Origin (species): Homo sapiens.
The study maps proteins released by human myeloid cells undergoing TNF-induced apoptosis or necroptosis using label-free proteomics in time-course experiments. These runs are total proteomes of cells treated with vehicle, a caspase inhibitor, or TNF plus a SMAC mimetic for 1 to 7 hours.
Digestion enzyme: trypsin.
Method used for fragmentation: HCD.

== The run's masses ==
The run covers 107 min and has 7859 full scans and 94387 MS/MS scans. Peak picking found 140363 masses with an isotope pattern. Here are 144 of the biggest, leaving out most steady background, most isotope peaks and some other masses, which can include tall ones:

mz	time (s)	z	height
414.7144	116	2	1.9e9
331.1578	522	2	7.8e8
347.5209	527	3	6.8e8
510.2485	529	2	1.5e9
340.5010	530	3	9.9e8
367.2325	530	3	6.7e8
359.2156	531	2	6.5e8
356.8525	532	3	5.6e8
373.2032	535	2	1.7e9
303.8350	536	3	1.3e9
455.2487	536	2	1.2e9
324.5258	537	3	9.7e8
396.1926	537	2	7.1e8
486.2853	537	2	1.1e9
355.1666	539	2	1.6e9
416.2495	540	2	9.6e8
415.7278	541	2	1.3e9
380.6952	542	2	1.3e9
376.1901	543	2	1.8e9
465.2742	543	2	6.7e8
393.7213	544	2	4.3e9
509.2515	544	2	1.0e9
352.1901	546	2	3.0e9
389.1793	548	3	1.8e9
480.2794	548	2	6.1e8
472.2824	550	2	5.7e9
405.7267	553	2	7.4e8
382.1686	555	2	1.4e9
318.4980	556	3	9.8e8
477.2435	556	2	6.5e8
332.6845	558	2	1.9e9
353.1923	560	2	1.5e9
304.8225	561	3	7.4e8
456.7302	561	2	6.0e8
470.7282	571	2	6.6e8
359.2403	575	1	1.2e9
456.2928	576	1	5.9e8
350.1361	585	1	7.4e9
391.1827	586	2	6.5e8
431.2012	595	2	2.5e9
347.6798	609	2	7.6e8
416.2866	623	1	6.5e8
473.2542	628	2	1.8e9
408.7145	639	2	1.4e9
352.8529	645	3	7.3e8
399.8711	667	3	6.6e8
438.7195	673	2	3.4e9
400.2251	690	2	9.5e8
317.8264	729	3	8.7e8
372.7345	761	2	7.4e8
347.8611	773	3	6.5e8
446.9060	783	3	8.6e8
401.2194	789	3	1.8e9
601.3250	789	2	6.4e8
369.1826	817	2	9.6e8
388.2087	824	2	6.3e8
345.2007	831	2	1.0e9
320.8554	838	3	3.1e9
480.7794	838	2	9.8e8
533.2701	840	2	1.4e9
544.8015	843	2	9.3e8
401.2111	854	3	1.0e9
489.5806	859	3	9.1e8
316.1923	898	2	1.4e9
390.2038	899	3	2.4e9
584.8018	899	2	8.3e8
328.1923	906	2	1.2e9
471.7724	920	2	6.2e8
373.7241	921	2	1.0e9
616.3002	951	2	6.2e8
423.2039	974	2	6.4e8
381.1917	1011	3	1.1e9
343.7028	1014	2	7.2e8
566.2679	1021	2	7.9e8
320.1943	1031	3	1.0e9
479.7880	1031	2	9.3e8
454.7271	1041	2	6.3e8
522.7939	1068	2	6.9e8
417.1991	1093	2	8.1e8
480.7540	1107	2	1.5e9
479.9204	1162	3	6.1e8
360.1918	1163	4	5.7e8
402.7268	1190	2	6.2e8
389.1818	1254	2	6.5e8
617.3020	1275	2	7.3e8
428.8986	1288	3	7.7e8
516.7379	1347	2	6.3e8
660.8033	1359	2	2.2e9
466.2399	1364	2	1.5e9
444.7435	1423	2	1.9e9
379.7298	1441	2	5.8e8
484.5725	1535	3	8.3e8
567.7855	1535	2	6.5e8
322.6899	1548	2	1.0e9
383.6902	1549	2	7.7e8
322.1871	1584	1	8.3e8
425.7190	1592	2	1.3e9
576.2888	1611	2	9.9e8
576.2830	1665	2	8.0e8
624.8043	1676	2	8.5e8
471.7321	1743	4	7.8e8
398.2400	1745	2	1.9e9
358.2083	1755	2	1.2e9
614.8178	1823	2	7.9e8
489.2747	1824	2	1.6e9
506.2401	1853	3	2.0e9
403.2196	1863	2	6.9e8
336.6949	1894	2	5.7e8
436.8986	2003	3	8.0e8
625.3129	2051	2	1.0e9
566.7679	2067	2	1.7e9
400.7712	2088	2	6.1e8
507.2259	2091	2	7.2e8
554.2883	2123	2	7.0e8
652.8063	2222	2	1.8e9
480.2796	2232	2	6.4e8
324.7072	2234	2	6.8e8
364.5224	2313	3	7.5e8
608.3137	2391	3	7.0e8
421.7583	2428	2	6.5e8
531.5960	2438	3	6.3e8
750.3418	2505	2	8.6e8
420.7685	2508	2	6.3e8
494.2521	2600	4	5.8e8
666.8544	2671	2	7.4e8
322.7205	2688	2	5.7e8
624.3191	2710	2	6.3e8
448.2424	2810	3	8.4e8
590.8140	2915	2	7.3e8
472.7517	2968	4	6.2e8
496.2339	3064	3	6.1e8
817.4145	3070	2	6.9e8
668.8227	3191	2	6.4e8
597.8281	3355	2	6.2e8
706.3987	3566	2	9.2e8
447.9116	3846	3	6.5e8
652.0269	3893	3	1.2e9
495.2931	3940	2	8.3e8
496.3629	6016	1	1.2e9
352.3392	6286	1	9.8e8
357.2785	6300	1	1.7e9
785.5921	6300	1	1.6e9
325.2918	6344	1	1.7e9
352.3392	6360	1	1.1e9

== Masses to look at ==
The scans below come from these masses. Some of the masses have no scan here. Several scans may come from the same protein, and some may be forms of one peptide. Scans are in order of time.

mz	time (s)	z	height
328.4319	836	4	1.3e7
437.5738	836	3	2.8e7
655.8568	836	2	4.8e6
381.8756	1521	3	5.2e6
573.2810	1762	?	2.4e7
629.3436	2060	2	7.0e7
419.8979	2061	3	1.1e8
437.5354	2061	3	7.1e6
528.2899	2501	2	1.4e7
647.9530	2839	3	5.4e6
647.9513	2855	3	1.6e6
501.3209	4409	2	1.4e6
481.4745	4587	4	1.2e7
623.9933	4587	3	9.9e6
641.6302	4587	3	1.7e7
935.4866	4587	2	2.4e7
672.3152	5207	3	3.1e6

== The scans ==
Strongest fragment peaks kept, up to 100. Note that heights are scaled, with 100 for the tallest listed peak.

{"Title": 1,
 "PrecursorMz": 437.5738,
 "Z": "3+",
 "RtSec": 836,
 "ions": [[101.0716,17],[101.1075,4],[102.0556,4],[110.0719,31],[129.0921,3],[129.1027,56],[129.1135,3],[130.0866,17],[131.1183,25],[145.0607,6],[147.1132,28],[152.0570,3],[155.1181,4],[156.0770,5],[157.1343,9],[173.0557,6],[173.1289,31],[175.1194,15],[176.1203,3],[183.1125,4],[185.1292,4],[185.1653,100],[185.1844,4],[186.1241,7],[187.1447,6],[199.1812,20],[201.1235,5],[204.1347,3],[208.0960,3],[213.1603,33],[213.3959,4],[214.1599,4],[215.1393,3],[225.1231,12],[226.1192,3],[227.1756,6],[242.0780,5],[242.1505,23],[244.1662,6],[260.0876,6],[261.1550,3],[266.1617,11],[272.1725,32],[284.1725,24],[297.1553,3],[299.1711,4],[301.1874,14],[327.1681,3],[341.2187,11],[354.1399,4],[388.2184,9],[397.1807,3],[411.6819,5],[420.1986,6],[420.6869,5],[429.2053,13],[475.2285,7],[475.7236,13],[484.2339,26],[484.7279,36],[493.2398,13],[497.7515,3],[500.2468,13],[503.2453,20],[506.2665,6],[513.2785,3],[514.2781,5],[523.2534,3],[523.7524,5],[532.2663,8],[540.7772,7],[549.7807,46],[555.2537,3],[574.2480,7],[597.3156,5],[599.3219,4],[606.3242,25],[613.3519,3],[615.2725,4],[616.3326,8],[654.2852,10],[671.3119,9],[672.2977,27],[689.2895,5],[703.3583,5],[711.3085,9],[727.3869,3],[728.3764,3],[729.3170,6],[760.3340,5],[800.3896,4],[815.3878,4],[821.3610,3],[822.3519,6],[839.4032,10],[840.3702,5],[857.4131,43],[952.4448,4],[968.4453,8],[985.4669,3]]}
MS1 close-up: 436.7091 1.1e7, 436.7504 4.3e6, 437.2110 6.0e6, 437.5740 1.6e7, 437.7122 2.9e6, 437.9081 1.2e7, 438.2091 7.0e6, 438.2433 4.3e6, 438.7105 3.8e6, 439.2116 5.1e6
Candidate: VLLQGKGDSEHK, 99%
Protein: Myosin-9 (MYH9, P35579)
Ions assigned:
m/z 101.0716: Q immonium
m/z 101.1075: K immonium
m/z 102.0556: E immonium
m/z 110.0719: H immonium
m/z 129.1027: y1-H2O
m/z 130.0866: y1-NH3
m/z 145.0607: int. GD-CO
m/z 147.1132: y1
m/z 173.0557: int. GD
m/z 185.1653: a2
m/z 186.1241: int. GK
m/z 199.1812: int. LL-CO
m/z 213.1603: b2
m/z 227.1756: int. LL
m/z 242.0780: int. GDS-H2O
m/z 242.1505: int. LQ
m/z 260.0876: int. GDS
m/z 266.1617: y2-H2O
m/z 284.1725: y2
m/z 299.1711: int. LQG
m/z 354.1399: int. SEH
m/z 429.2053: y8 2+
m/z 484.2339: y9-H2O 2+
m/z 484.7279: y9-NH3 2+
m/z 493.2398: y9 2+
m/z 500.2468: y4
m/z 514.2781: b10 2+
m/z 540.7772: y10-H2O 2+
m/z 549.7807: y10 2+
m/z 597.3156: y11-H2O 2+
m/z 606.3242: y11 2+
m/z 615.2725: y5
m/z 654.2852: y6-H2O
m/z 672.2977: y6
m/z 800.3896: y7
m/z 839.4032: y8-H2O
m/z 857.4131: y8
m/z 968.4453: y9-NH3
m/z 985.4669: y9

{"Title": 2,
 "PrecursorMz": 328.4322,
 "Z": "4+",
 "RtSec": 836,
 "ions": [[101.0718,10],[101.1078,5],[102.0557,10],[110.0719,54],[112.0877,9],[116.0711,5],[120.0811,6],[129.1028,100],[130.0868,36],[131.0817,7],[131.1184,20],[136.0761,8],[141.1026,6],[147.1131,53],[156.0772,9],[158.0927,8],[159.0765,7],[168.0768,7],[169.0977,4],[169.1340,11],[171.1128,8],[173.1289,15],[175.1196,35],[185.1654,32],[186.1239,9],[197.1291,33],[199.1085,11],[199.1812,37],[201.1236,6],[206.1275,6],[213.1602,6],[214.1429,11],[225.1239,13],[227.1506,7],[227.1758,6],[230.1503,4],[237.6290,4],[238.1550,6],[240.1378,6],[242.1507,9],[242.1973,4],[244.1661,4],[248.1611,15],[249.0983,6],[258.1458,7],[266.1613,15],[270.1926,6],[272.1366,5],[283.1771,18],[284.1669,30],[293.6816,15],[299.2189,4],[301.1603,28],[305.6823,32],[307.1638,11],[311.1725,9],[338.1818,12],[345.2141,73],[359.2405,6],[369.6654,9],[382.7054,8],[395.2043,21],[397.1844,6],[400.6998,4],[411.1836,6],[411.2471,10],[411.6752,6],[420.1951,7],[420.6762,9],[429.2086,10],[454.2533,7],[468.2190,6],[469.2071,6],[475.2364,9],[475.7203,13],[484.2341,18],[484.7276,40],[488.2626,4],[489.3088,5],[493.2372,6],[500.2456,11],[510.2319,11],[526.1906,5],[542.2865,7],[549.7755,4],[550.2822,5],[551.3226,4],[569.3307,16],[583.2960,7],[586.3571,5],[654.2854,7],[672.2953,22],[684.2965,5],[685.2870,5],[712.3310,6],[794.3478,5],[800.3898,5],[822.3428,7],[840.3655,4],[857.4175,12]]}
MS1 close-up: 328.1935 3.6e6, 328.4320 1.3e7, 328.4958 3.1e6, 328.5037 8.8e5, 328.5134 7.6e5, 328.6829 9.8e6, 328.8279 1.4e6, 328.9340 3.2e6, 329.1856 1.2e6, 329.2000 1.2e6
The same neutral mass as scan 1, in a different charge state and at about the same time. Recurring here: that scan's y2, y4, y6, y7, y8, y8 2+, y9 2+ and y10 2+.
Candidate: VLLQGKGDSEHK, 99%
Protein: Myosin-9 (MYH9, P35579)
Ions assigned:
m/z 101.0718: Q immonium
m/z 101.1078: K immonium
m/z 102.0557: E immonium
m/z 110.0719: H immonium
m/z 129.1028: y1-H2O
m/z 130.0868: y1-NH3
m/z 147.1131: y1
m/z 185.1654: a2
m/z 213.1602: b2
m/z 266.1613: y2-H2O
m/z 284.1669: y2
m/z 395.2043: y3-H2O
m/z 400.6998: y7 2+
m/z 429.2086: y8 2+
m/z 484.2341: y9-H2O 2+
m/z 484.7276: y9-NH3 2+
m/z 493.2372: y9 2+
m/z 500.2456: y4
m/z 549.7755: y10 2+
m/z 550.2822: y10 2+ isotope
m/z 654.2854: y6-H2O
m/z 672.2953: y6
m/z 800.3898: y7
m/z 857.4175: y8

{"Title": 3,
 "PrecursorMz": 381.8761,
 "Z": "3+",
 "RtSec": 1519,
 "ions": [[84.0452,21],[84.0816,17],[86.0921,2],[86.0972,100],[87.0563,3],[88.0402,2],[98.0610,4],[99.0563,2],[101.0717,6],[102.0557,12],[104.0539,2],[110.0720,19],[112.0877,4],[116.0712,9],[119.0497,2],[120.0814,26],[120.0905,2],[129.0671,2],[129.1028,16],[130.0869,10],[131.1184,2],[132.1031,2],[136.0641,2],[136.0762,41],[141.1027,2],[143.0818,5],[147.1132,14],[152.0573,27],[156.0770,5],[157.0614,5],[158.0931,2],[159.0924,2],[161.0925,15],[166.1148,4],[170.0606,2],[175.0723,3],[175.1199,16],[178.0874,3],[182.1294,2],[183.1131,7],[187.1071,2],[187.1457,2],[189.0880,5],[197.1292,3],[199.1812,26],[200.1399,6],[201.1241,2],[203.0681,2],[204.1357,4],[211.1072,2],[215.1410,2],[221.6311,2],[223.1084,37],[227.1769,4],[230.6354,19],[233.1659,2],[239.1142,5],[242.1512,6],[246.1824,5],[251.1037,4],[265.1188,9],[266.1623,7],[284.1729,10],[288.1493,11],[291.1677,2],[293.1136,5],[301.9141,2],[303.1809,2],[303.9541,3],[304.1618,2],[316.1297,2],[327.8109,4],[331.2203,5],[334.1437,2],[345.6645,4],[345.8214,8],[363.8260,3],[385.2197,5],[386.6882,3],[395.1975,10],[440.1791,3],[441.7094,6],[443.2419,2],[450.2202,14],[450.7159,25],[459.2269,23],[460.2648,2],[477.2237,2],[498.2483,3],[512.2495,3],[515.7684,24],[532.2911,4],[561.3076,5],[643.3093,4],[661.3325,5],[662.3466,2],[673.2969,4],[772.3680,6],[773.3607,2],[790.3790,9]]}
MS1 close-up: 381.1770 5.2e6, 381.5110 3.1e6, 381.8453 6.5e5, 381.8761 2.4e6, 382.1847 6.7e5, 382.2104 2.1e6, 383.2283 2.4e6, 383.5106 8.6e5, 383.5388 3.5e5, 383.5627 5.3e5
Candidate: LLQVDDERR, 99%
Protein: Myosin-9 (MYH9, P35579)
Ions assigned:
m/z 84.0452: E-H2O immonium
m/z 86.0972: L/I immonium
m/z 88.0402: D immonium
m/z 101.0717: Q immonium
m/z 102.0557: E immonium
m/z 112.0877: R-NH3 immonium
m/z 158.0931: y1-NH3
m/z 166.1148: y2 2+
m/z 175.1199: y1
m/z 199.1812: a2
m/z 221.6311: y3-H2O 2+
m/z 227.1769: b2
m/z 230.6354: y3 2+
m/z 288.1493: y4 2+
m/z 331.2203: y2
m/z 345.6645: y5 2+
m/z 386.6882: y6-NH3 2+
m/z 395.1975: y6 2+
m/z 443.2419: y3-NH3
m/z 450.2202: y7-H2O 2+
m/z 450.7159: y7-NH3 2+
m/z 459.2269: y7 2+
m/z 460.2648: y3
m/z 515.7684: y8 2+
m/z 673.2969: y5-NH3
m/z 772.3680: y6-NH3

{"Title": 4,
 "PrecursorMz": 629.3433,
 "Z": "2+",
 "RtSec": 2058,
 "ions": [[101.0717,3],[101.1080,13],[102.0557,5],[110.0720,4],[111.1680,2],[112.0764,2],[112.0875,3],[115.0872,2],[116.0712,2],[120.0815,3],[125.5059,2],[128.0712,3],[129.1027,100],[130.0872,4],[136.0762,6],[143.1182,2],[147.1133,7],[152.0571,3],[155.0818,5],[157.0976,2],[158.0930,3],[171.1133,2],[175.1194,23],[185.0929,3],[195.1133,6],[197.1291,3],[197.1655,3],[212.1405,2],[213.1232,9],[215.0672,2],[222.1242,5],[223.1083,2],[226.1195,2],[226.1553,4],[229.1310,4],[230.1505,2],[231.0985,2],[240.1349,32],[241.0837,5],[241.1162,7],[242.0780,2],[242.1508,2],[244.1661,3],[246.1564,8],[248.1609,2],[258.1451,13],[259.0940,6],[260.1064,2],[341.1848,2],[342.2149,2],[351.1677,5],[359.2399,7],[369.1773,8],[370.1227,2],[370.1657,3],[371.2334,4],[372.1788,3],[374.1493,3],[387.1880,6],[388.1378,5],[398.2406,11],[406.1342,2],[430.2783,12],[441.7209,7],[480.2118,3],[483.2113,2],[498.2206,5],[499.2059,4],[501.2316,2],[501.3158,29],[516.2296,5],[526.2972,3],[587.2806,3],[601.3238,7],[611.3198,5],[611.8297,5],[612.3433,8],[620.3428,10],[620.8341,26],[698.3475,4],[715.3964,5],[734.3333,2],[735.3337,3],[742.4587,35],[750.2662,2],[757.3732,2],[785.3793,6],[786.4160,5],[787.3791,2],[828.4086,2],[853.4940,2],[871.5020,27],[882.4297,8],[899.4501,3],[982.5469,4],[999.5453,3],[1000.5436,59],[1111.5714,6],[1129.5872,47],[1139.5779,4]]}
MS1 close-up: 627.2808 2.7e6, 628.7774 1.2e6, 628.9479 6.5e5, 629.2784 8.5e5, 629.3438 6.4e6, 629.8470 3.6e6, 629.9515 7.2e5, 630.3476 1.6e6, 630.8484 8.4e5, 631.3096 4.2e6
Candidate: KEEELQAALAR, 99%
Protein: Myosin-9 (MYH9, P35579) (or a close relative)
Ions assigned:
m/z 101.0717: Q immonium
m/z 101.1080: a1
m/z 102.0557: E immonium
m/z 112.0875: R-NH3 immonium
m/z 158.0930: y1-NH3
m/z 175.1194: y1
m/z 229.1310: y2-NH3
m/z 230.1505: a2
m/z 231.0985: int. EE-CO
m/z 240.1349: b2-H2O
m/z 241.0837: int. EE-H2O
m/z 241.1162: b2-NH3
m/z 242.1508: int. LQ
m/z 246.1564: y2
m/z 258.1451: b2
m/z 259.0940: int. EE
m/z 342.2149: y3-NH3
m/z 359.2399: y3
m/z 369.1773: b3-H2O
m/z 370.1227: int. EEE-H2O
m/z 370.1657: b3-NH3
m/z 372.1788: int. EEL
m/z 387.1880: b3
m/z 388.1378: int. EEE
m/z 430.2783: y4
m/z 498.2206: b4-H2O
m/z 499.2059: b4-NH3
m/z 501.3158: y5
m/z 516.2296: b4
m/z 612.3433: y6-NH3
m/z 620.3428: precursor-H2O 2+
m/z 620.8341: precursor-NH3 2+
m/z 742.4587: y7
m/z 757.3732: b6
m/z 828.4086: b7
m/z 853.4940: y8-H2O
m/z 871.5020: y8
m/z 882.4297: b8-NH3
m/z 899.4501: b8
m/z 1000.5436: y9
m/z 1111.5714: y10-H2O
m/z 1129.5872: y10

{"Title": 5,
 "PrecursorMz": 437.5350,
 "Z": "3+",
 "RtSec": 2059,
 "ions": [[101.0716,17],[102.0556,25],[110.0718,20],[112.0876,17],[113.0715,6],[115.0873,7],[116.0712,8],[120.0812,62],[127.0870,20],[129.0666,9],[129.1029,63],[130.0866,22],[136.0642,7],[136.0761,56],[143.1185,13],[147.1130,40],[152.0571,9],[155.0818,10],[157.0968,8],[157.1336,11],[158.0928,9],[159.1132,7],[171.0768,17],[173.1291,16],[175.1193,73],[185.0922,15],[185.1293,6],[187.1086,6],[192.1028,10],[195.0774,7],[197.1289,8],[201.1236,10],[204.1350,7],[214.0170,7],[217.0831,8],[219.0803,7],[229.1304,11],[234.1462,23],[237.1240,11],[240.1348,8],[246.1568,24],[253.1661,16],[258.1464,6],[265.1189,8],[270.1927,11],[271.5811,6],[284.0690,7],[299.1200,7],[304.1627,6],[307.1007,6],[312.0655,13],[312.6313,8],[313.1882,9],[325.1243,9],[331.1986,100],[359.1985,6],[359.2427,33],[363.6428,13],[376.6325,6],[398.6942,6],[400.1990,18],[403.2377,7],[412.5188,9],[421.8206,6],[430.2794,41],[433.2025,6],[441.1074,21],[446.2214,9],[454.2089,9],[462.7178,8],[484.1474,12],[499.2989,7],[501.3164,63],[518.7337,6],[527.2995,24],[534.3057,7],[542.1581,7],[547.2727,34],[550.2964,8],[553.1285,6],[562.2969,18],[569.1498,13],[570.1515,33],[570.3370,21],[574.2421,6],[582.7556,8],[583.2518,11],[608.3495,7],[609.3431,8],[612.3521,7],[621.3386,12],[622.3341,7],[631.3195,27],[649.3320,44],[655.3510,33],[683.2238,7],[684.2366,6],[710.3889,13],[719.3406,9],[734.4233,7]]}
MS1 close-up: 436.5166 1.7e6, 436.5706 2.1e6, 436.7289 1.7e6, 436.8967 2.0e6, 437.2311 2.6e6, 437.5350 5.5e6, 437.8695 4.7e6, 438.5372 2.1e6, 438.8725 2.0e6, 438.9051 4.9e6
Relative to scan 4, the neutral mass is about 52.91 Da heavier. Recurring here: scan 4's b2, y1, y2, y3, y4 and y5. Shifted by that mass: scan 4's b4 to 569.1498.
Candidate: KEEELQAALAR, carrying an iron(III) ion in place of three protons (+52.911 Da) at an undetermined site, 90%
Protein: Myosin-9 (MYH9, P35579) (or a close relative)
Ions assigned:
m/z 101.0716: Q immonium
m/z 102.0556: E immonium
m/z 112.0876: R-NH3 immonium
m/z 158.0928: y1-NH3
m/z 175.1193: y1
m/z 185.0922: b3-H2O 2+
m/z 229.1304: y2-NH3
m/z 240.1348: b2-H2O
m/z 246.1568: y2
m/z 258.1464: b2
m/z 313.1882: int. LQA
m/z 359.1985: a3
m/z 359.2427: y3
m/z 430.2794: y4
m/z 462.7178: y8 2+
m/z 501.3164: y5
m/z 569.1498: b4
m/z 582.7556: y10-H2O 2+
m/z 583.2518: y10-H2O 2+ isotope
m/z 612.3521: y6-NH3

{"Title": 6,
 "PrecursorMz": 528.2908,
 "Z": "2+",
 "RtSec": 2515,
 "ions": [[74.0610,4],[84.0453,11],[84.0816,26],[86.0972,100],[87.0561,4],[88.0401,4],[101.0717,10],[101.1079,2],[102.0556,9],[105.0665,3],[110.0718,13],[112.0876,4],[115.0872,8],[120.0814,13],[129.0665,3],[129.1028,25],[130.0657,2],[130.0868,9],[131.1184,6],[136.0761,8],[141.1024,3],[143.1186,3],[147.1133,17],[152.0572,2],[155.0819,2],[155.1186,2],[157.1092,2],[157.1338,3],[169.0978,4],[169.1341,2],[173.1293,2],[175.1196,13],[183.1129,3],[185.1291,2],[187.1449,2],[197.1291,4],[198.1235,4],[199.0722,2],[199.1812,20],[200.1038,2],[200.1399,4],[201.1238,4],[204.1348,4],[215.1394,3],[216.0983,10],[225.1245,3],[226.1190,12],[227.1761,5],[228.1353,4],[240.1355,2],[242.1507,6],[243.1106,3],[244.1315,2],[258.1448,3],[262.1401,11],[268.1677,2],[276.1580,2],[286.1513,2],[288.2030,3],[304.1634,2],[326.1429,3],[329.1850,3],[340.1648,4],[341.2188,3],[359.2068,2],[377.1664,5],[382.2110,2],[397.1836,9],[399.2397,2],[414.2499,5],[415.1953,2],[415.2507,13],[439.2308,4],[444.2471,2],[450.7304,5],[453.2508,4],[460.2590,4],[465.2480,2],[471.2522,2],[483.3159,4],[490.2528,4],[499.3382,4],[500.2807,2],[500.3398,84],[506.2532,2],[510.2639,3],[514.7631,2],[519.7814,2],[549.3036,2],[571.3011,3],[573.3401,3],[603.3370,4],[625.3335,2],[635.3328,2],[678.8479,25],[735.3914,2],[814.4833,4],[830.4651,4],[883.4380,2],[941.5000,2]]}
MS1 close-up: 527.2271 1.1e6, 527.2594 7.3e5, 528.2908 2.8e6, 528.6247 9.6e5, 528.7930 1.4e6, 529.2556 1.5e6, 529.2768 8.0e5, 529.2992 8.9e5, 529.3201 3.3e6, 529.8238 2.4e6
Candidate: PQNLLIDDK, 99%
Protein: Cyclin-dependent kinase 1 (CDK1, P06493)
Ions assigned:
m/z 84.0453: Q-NH3 immonium
m/z 84.0816: K-NH3 immonium
m/z 86.0972: L/I immonium
m/z 87.0561: N immonium
m/z 88.0401: D immonium
m/z 101.0717: Q immonium
m/z 101.1079: K immonium
m/z 129.1028: y1-H2O
m/z 130.0868: y1-NH3
m/z 147.1133: y1
m/z 198.1235: a2
m/z 226.1190: b2
m/z 244.1315: y2-H2O
m/z 262.1401: y2
m/z 340.1648: b3
m/z 341.2188: int. NLL
m/z 377.1664: y3
m/z 453.2508: b4
m/z 471.2522: y8-NH3 2+
m/z 490.2528: y4
m/z 519.7814: precursor-NH3 2+
m/z 549.3036: b5-NH3
m/z 603.3370: y5
m/z 830.4651: y7
m/z 941.5000: y8-NH3

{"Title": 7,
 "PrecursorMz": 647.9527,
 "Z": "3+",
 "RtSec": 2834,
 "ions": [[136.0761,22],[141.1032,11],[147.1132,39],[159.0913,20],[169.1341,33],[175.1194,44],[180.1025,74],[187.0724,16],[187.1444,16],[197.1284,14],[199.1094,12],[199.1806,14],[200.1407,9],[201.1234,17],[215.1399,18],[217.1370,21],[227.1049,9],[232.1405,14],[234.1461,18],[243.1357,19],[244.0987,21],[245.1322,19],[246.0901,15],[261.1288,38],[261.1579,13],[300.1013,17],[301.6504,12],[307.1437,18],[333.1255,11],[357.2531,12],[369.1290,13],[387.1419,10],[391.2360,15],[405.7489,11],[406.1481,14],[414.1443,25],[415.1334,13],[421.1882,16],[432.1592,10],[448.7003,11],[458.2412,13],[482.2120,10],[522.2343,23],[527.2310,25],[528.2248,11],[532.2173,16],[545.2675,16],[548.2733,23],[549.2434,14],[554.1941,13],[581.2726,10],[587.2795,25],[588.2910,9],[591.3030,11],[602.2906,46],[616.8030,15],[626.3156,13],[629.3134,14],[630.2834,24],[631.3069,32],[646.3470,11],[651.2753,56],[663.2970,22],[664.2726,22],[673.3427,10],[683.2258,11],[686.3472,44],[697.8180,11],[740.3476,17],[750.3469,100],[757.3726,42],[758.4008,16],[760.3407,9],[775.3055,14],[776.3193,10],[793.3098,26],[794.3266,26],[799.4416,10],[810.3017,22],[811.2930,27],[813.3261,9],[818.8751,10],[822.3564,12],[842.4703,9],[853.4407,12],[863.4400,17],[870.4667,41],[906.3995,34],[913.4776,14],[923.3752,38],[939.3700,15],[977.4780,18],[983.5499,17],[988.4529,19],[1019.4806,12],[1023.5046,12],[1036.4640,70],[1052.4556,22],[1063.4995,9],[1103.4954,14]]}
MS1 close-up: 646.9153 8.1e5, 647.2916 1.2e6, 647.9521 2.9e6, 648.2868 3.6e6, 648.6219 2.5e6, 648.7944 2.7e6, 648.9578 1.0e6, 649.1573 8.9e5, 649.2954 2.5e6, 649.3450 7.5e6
Candidate: not identified

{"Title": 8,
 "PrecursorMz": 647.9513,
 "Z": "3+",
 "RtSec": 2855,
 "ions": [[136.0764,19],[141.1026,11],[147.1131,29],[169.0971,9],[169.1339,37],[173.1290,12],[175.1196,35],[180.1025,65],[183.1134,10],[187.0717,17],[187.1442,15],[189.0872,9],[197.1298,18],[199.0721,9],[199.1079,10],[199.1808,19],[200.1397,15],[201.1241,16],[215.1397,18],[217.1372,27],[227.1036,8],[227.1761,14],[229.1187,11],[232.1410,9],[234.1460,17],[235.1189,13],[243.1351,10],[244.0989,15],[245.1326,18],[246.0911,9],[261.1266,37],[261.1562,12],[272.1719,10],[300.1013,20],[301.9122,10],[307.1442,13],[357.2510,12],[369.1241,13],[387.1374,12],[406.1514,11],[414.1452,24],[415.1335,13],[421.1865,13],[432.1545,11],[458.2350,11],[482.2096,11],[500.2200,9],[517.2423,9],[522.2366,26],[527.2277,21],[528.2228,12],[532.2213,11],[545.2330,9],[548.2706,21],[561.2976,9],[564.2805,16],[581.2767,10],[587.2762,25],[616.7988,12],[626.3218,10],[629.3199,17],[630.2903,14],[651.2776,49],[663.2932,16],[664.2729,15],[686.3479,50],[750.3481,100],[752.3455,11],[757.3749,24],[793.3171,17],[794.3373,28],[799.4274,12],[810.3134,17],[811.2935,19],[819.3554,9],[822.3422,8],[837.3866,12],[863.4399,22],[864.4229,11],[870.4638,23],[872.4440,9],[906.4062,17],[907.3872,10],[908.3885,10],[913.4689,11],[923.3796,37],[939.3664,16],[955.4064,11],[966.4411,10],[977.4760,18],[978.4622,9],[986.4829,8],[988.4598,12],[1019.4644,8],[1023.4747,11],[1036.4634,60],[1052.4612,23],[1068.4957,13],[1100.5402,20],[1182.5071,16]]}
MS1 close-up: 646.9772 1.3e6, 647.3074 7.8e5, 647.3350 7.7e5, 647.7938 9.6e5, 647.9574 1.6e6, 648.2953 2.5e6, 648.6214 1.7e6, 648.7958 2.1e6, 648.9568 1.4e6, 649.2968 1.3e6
Candidate: no peptide assigned

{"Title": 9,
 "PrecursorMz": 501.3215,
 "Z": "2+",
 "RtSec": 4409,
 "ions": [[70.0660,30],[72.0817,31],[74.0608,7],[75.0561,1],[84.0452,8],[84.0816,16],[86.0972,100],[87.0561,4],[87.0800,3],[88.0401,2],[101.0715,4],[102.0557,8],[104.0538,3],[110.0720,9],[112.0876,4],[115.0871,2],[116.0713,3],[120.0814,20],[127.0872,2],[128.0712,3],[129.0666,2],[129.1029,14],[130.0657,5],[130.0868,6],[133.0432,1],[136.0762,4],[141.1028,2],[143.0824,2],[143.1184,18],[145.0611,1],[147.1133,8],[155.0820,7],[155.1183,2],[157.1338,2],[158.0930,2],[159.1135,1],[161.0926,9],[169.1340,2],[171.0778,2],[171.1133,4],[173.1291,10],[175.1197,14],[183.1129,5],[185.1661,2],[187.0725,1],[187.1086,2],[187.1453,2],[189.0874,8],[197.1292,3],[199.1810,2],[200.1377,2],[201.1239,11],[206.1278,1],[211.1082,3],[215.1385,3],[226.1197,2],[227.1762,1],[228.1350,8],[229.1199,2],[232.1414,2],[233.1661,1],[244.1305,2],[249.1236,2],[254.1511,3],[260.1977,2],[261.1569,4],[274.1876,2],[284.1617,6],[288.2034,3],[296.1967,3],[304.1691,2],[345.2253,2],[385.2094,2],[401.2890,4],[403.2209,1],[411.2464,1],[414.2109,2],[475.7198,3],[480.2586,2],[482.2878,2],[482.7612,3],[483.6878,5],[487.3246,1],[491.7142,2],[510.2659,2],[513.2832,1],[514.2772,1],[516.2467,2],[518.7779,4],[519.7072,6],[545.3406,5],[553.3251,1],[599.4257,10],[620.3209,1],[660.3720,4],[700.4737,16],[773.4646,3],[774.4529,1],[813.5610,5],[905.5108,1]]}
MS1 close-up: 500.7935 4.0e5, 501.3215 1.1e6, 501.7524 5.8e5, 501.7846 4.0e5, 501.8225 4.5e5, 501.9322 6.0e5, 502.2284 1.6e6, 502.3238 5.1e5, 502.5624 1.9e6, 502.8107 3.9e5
Candidate: TSLTVVLLR, 99%
Protein: Intercellular adhesion molecule 3 (ICAM3, P32942)
Ions assigned:
m/z 72.0817: V immonium
m/z 74.0608: a1
m/z 86.0972: L/I immonium
m/z 112.0876: R-NH3 immonium
m/z 158.0930: y1-NH3
m/z 161.0926: a2
m/z 171.0778: b2-H2O
m/z 175.1197: y1
m/z 189.0874: b2
m/z 284.1617: b3-H2O
m/z 288.2034: y2
m/z 385.2094: b4-H2O
m/z 401.2890: y3
m/z 403.2209: b4
m/z 599.4257: y5
m/z 700.4737: y6
m/z 813.5610: y7

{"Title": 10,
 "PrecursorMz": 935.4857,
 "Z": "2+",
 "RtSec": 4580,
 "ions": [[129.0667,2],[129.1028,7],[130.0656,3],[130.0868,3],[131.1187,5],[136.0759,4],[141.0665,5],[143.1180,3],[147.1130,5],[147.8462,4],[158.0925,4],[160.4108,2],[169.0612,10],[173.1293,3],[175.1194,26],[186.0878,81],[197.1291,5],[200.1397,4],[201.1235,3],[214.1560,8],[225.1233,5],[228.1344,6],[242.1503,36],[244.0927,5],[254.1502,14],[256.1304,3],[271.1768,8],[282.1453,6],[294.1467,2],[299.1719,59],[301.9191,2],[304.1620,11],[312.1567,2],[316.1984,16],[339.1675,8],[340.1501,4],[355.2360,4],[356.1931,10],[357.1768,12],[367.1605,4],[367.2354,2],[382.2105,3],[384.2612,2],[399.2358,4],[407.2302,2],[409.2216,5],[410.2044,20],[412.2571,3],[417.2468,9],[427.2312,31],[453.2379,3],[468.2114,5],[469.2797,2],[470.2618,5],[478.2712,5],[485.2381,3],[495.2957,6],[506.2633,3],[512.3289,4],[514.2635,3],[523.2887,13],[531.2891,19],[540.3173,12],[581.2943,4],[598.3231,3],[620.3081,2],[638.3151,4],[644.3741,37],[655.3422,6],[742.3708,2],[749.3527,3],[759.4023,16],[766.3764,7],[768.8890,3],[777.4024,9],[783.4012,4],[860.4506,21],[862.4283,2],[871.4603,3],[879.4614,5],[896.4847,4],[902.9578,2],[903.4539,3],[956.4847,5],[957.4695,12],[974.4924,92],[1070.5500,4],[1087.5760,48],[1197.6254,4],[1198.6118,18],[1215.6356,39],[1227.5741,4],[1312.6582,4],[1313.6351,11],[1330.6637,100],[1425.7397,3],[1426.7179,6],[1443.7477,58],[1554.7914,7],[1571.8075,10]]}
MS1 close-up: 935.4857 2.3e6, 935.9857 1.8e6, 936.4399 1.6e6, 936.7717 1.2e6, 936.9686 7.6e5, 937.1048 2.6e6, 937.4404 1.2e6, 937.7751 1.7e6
Candidate: ANLQIDQINTDLNLER, 99%
Protein: Myosin-9 (MYH9, P35579)
Ions assigned:
m/z 158.0925: a2
m/z 169.0612: b2-NH3
m/z 175.1194: y1
m/z 186.0878: b2
m/z 200.1397: int. NL-CO
m/z 214.1560: int. LQ-CO
m/z 228.1344: int. NL
m/z 242.1503: int. LQ
m/z 244.0927: int. DQ
m/z 271.1768: a3
m/z 282.1453: b3-NH3
m/z 299.1719: b3
m/z 304.1620: y2
m/z 355.2360: int. LQI
m/z 356.1931: int. NLQ
m/z 357.1768: int. QID
m/z 399.2358: y3-H2O
m/z 409.2216: b4-H2O
m/z 410.2044: b4-NH3
m/z 417.2468: y3
m/z 427.2312: b4
m/z 469.2797: int. NLQI
m/z 470.2618: int. LQID
m/z 485.2381: int. QIDQ
m/z 514.2635: y4-NH3
m/z 523.2887: b5-NH3
m/z 531.2891: y4
m/z 540.3173: b5
m/z 638.3151: b6-NH3
m/z 644.3741: y5
m/z 655.3422: b6
m/z 742.3708: y6-NH3
m/z 759.4023: y6
m/z 766.3764: b7-NH3
m/z 777.4024: y13-H2O 2+
m/z 783.4012: b7
m/z 860.4506: y7
m/z 879.4614: b8-NH3
m/z 896.4847: b8
m/z 956.4847: y8-H2O
m/z 957.4695: y8-NH3
m/z 974.4924: y8
m/z 1070.5500: y9-NH3
m/z 1087.5760: y9
m/z 1197.6254: y10-H2O
m/z 1198.6118: y10-NH3
m/z 1215.6356: y10
m/z 1312.6582: y11-H2O
m/z 1313.6351: y11-NH3
m/z 1330.6637: y11
m/z 1425.7397: y12-H2O
m/z 1426.7179: y12-NH3
m/z 1443.7477: y12
m/z 1554.7914: y13-NH3
m/z 1571.8075: y13

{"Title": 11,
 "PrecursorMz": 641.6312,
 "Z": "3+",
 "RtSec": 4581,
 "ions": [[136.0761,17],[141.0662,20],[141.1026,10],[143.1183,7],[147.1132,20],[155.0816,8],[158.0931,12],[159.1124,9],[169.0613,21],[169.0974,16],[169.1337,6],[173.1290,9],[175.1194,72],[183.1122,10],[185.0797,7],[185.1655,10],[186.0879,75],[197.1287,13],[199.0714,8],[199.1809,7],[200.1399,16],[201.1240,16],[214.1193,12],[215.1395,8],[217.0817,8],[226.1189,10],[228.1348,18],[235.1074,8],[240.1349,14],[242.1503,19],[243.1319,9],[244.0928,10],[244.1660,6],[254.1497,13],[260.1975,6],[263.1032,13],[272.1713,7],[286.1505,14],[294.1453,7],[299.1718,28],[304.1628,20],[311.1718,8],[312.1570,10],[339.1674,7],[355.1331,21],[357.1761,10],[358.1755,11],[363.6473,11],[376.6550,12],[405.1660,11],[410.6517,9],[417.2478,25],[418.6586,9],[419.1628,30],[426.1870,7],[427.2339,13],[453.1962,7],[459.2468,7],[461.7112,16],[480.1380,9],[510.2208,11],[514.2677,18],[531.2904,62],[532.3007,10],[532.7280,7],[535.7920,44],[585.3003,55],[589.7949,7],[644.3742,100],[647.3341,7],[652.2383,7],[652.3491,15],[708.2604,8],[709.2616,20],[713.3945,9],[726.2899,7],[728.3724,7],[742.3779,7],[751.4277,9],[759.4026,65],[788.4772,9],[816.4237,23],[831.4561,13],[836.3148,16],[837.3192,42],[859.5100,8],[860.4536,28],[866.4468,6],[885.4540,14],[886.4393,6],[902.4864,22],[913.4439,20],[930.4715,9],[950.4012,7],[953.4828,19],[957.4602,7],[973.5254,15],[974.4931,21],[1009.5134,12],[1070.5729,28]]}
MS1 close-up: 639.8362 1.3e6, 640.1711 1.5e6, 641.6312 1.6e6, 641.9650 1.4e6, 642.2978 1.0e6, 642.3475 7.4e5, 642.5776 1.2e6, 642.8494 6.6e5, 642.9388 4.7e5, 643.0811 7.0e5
Relative to scan 10, the neutral mass is about 52.91 Da heavier. The peaks in common include scan 10's y1, y2, y3, y4, y5, y6, y7 and y8. Shifted by that mass: that scan's b6 to 708.2604, b7 to 836.3148.
Candidate: ANLQIDQINTDLNLER with an iron(III) ion in place of three protons (+52.911 Da); the site is not settled, 90%
Protein: Myosin-9 (MYH9, P35579)
Ions assigned:
m/z 158.0931: a2
m/z 169.0613: b2-NH3
m/z 175.1194: y1
m/z 186.0879: b2
m/z 286.1505: y2-H2O
m/z 299.1718: b3
m/z 304.1628: y2
m/z 339.1674: int. NLE-H2O
m/z 357.1761: int. NLE
m/z 417.2478: y3
m/z 427.2339: b4
m/z 514.2677: y4-NH3
m/z 531.2904: y4
m/z 644.3742: y5
m/z 708.2604: b6
m/z 742.3779: y6-NH3
m/z 759.4026: y6
m/z 836.3148: b7
m/z 860.4536: y7
m/z 957.4602: y8-NH3
m/z 974.4931: y8

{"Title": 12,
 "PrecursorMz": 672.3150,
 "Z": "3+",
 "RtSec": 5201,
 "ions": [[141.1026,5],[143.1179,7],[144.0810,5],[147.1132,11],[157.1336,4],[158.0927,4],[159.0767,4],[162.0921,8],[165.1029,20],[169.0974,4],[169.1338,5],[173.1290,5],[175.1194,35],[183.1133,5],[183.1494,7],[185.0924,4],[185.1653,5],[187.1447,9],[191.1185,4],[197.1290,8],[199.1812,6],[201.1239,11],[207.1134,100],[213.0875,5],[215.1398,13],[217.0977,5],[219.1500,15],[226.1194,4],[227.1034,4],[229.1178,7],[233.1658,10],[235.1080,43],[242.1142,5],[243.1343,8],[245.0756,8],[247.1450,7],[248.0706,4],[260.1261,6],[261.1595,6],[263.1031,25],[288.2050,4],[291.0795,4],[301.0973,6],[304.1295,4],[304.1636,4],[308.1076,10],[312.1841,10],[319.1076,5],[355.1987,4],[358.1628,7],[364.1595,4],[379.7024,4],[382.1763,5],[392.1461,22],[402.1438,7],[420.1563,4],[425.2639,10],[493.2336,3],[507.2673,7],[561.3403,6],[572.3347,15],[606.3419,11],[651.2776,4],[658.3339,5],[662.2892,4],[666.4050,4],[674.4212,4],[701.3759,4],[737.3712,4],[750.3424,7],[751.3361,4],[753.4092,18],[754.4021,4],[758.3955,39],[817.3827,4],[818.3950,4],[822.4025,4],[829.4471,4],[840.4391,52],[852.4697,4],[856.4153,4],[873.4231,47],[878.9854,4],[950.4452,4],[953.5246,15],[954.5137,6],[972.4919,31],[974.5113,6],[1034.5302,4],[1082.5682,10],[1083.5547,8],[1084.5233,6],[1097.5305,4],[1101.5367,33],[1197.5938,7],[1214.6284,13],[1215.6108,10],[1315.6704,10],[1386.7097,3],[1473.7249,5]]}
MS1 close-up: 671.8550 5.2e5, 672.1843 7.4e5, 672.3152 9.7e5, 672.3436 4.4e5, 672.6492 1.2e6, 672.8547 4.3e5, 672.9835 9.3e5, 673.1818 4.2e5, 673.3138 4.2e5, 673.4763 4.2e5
Candidate: SFFC(cam)SATLEVDGEFLHR, 99%
Protein: Intercellular adhesion molecule 3 (ICAM3, P32942)
Ions assigned:
m/z 158.0927: y1-NH3
m/z 159.0767: int. SA
m/z 175.1194: y1
m/z 187.1447: int. TL-CO
m/z 197.1290: int. TL-H2O
m/z 201.1239: int. EV-CO
m/z 207.1134: a2
m/z 215.1398: int. TL
m/z 217.0977: b2-H2O
m/z 229.1178: int. EV
m/z 233.1658: int. FL-CO
m/z 235.1080: b2
m/z 242.1142: int. SAT-H2O
m/z 243.1343: int. LE
m/z 248.0706: int. C(cam)S
m/z 260.1261: int. SAT
m/z 261.1595: int. FL
m/z 301.0973: int. C(cam)SA-H2O
m/z 308.1076: int. FC(cam)
m/z 319.1076: int. C(cam)SA
m/z 379.7024: y6 2+
m/z 382.1763: b3
m/z 420.1563: int. C(cam)SAT
m/z 425.2639: y3
m/z 572.3347: y4
m/z 658.3339: y11 2+
m/z 701.3759: y5
m/z 737.3712: y13 2+
m/z 758.3955: y6
m/z 817.3827: y14 2+
m/z 873.4231: y7
m/z 972.4919: y8
m/z 1101.5367: y9
m/z 1197.5938: y10-NH3
m/z 1214.6284: y10
m/z 1315.6704: y11
m/z 1386.7097: y12
m/z 1473.7249: y13

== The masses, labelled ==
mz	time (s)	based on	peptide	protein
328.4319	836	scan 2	VLLQGKGDSEHK	MYH9
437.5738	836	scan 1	VLLQGKGDSEHK	MYH9
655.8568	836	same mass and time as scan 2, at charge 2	VLLQGKGDSEHK	MYH9
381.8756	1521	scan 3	LLQVDDERR	MYH9
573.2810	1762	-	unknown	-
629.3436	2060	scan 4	KEEELQAALAR	MYH9 (or a close relative)
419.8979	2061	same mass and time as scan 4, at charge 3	KEEELQAALAR	MYH9 (or a close relative)
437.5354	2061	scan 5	KEEELQAALAR plus an iron(III) ion in place of three protons (+52.911 Da), site not determined	MYH9 (or a close relative)
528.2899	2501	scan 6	PQNLLIDDK	CDK1
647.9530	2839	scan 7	unknown	-
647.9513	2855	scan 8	unknown	-
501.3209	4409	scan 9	TSLTVVLLR	ICAM3
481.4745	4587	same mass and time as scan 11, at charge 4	ANLQIDQINTDLNLER and an iron(III) ion in place of three protons (+52.911 Da), position not fixed by the fragments	MYH9
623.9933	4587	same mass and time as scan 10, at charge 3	ANLQIDQINTDLNLER	MYH9
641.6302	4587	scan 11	ANLQIDQINTDLNLER plus an iron(III) ion in place of three protons (+52.911 Da), site not determined	MYH9
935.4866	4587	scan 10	ANLQIDQINTDLNLER	MYH9
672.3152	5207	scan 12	SFFC(cam)SATLEVDGEFLHR	ICAM3

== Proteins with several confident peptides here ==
- Scans 1, 2, 3, 4, 5, 10 and 11: 4 peptides of Myosin-9 (MYH9, P35579). These scans cover residues 1081-1091, 1235-1246, 1755-1770 and 1848-1856 of its 1960 residues. 1 of the peptides could also come from a close relative.
- Scans 9 and 12: 2 peptides of Intercellular adhesion molecule 3 (ICAM3, P32942). These scans cover residues 148-156 and 372-388 of its 547 residues.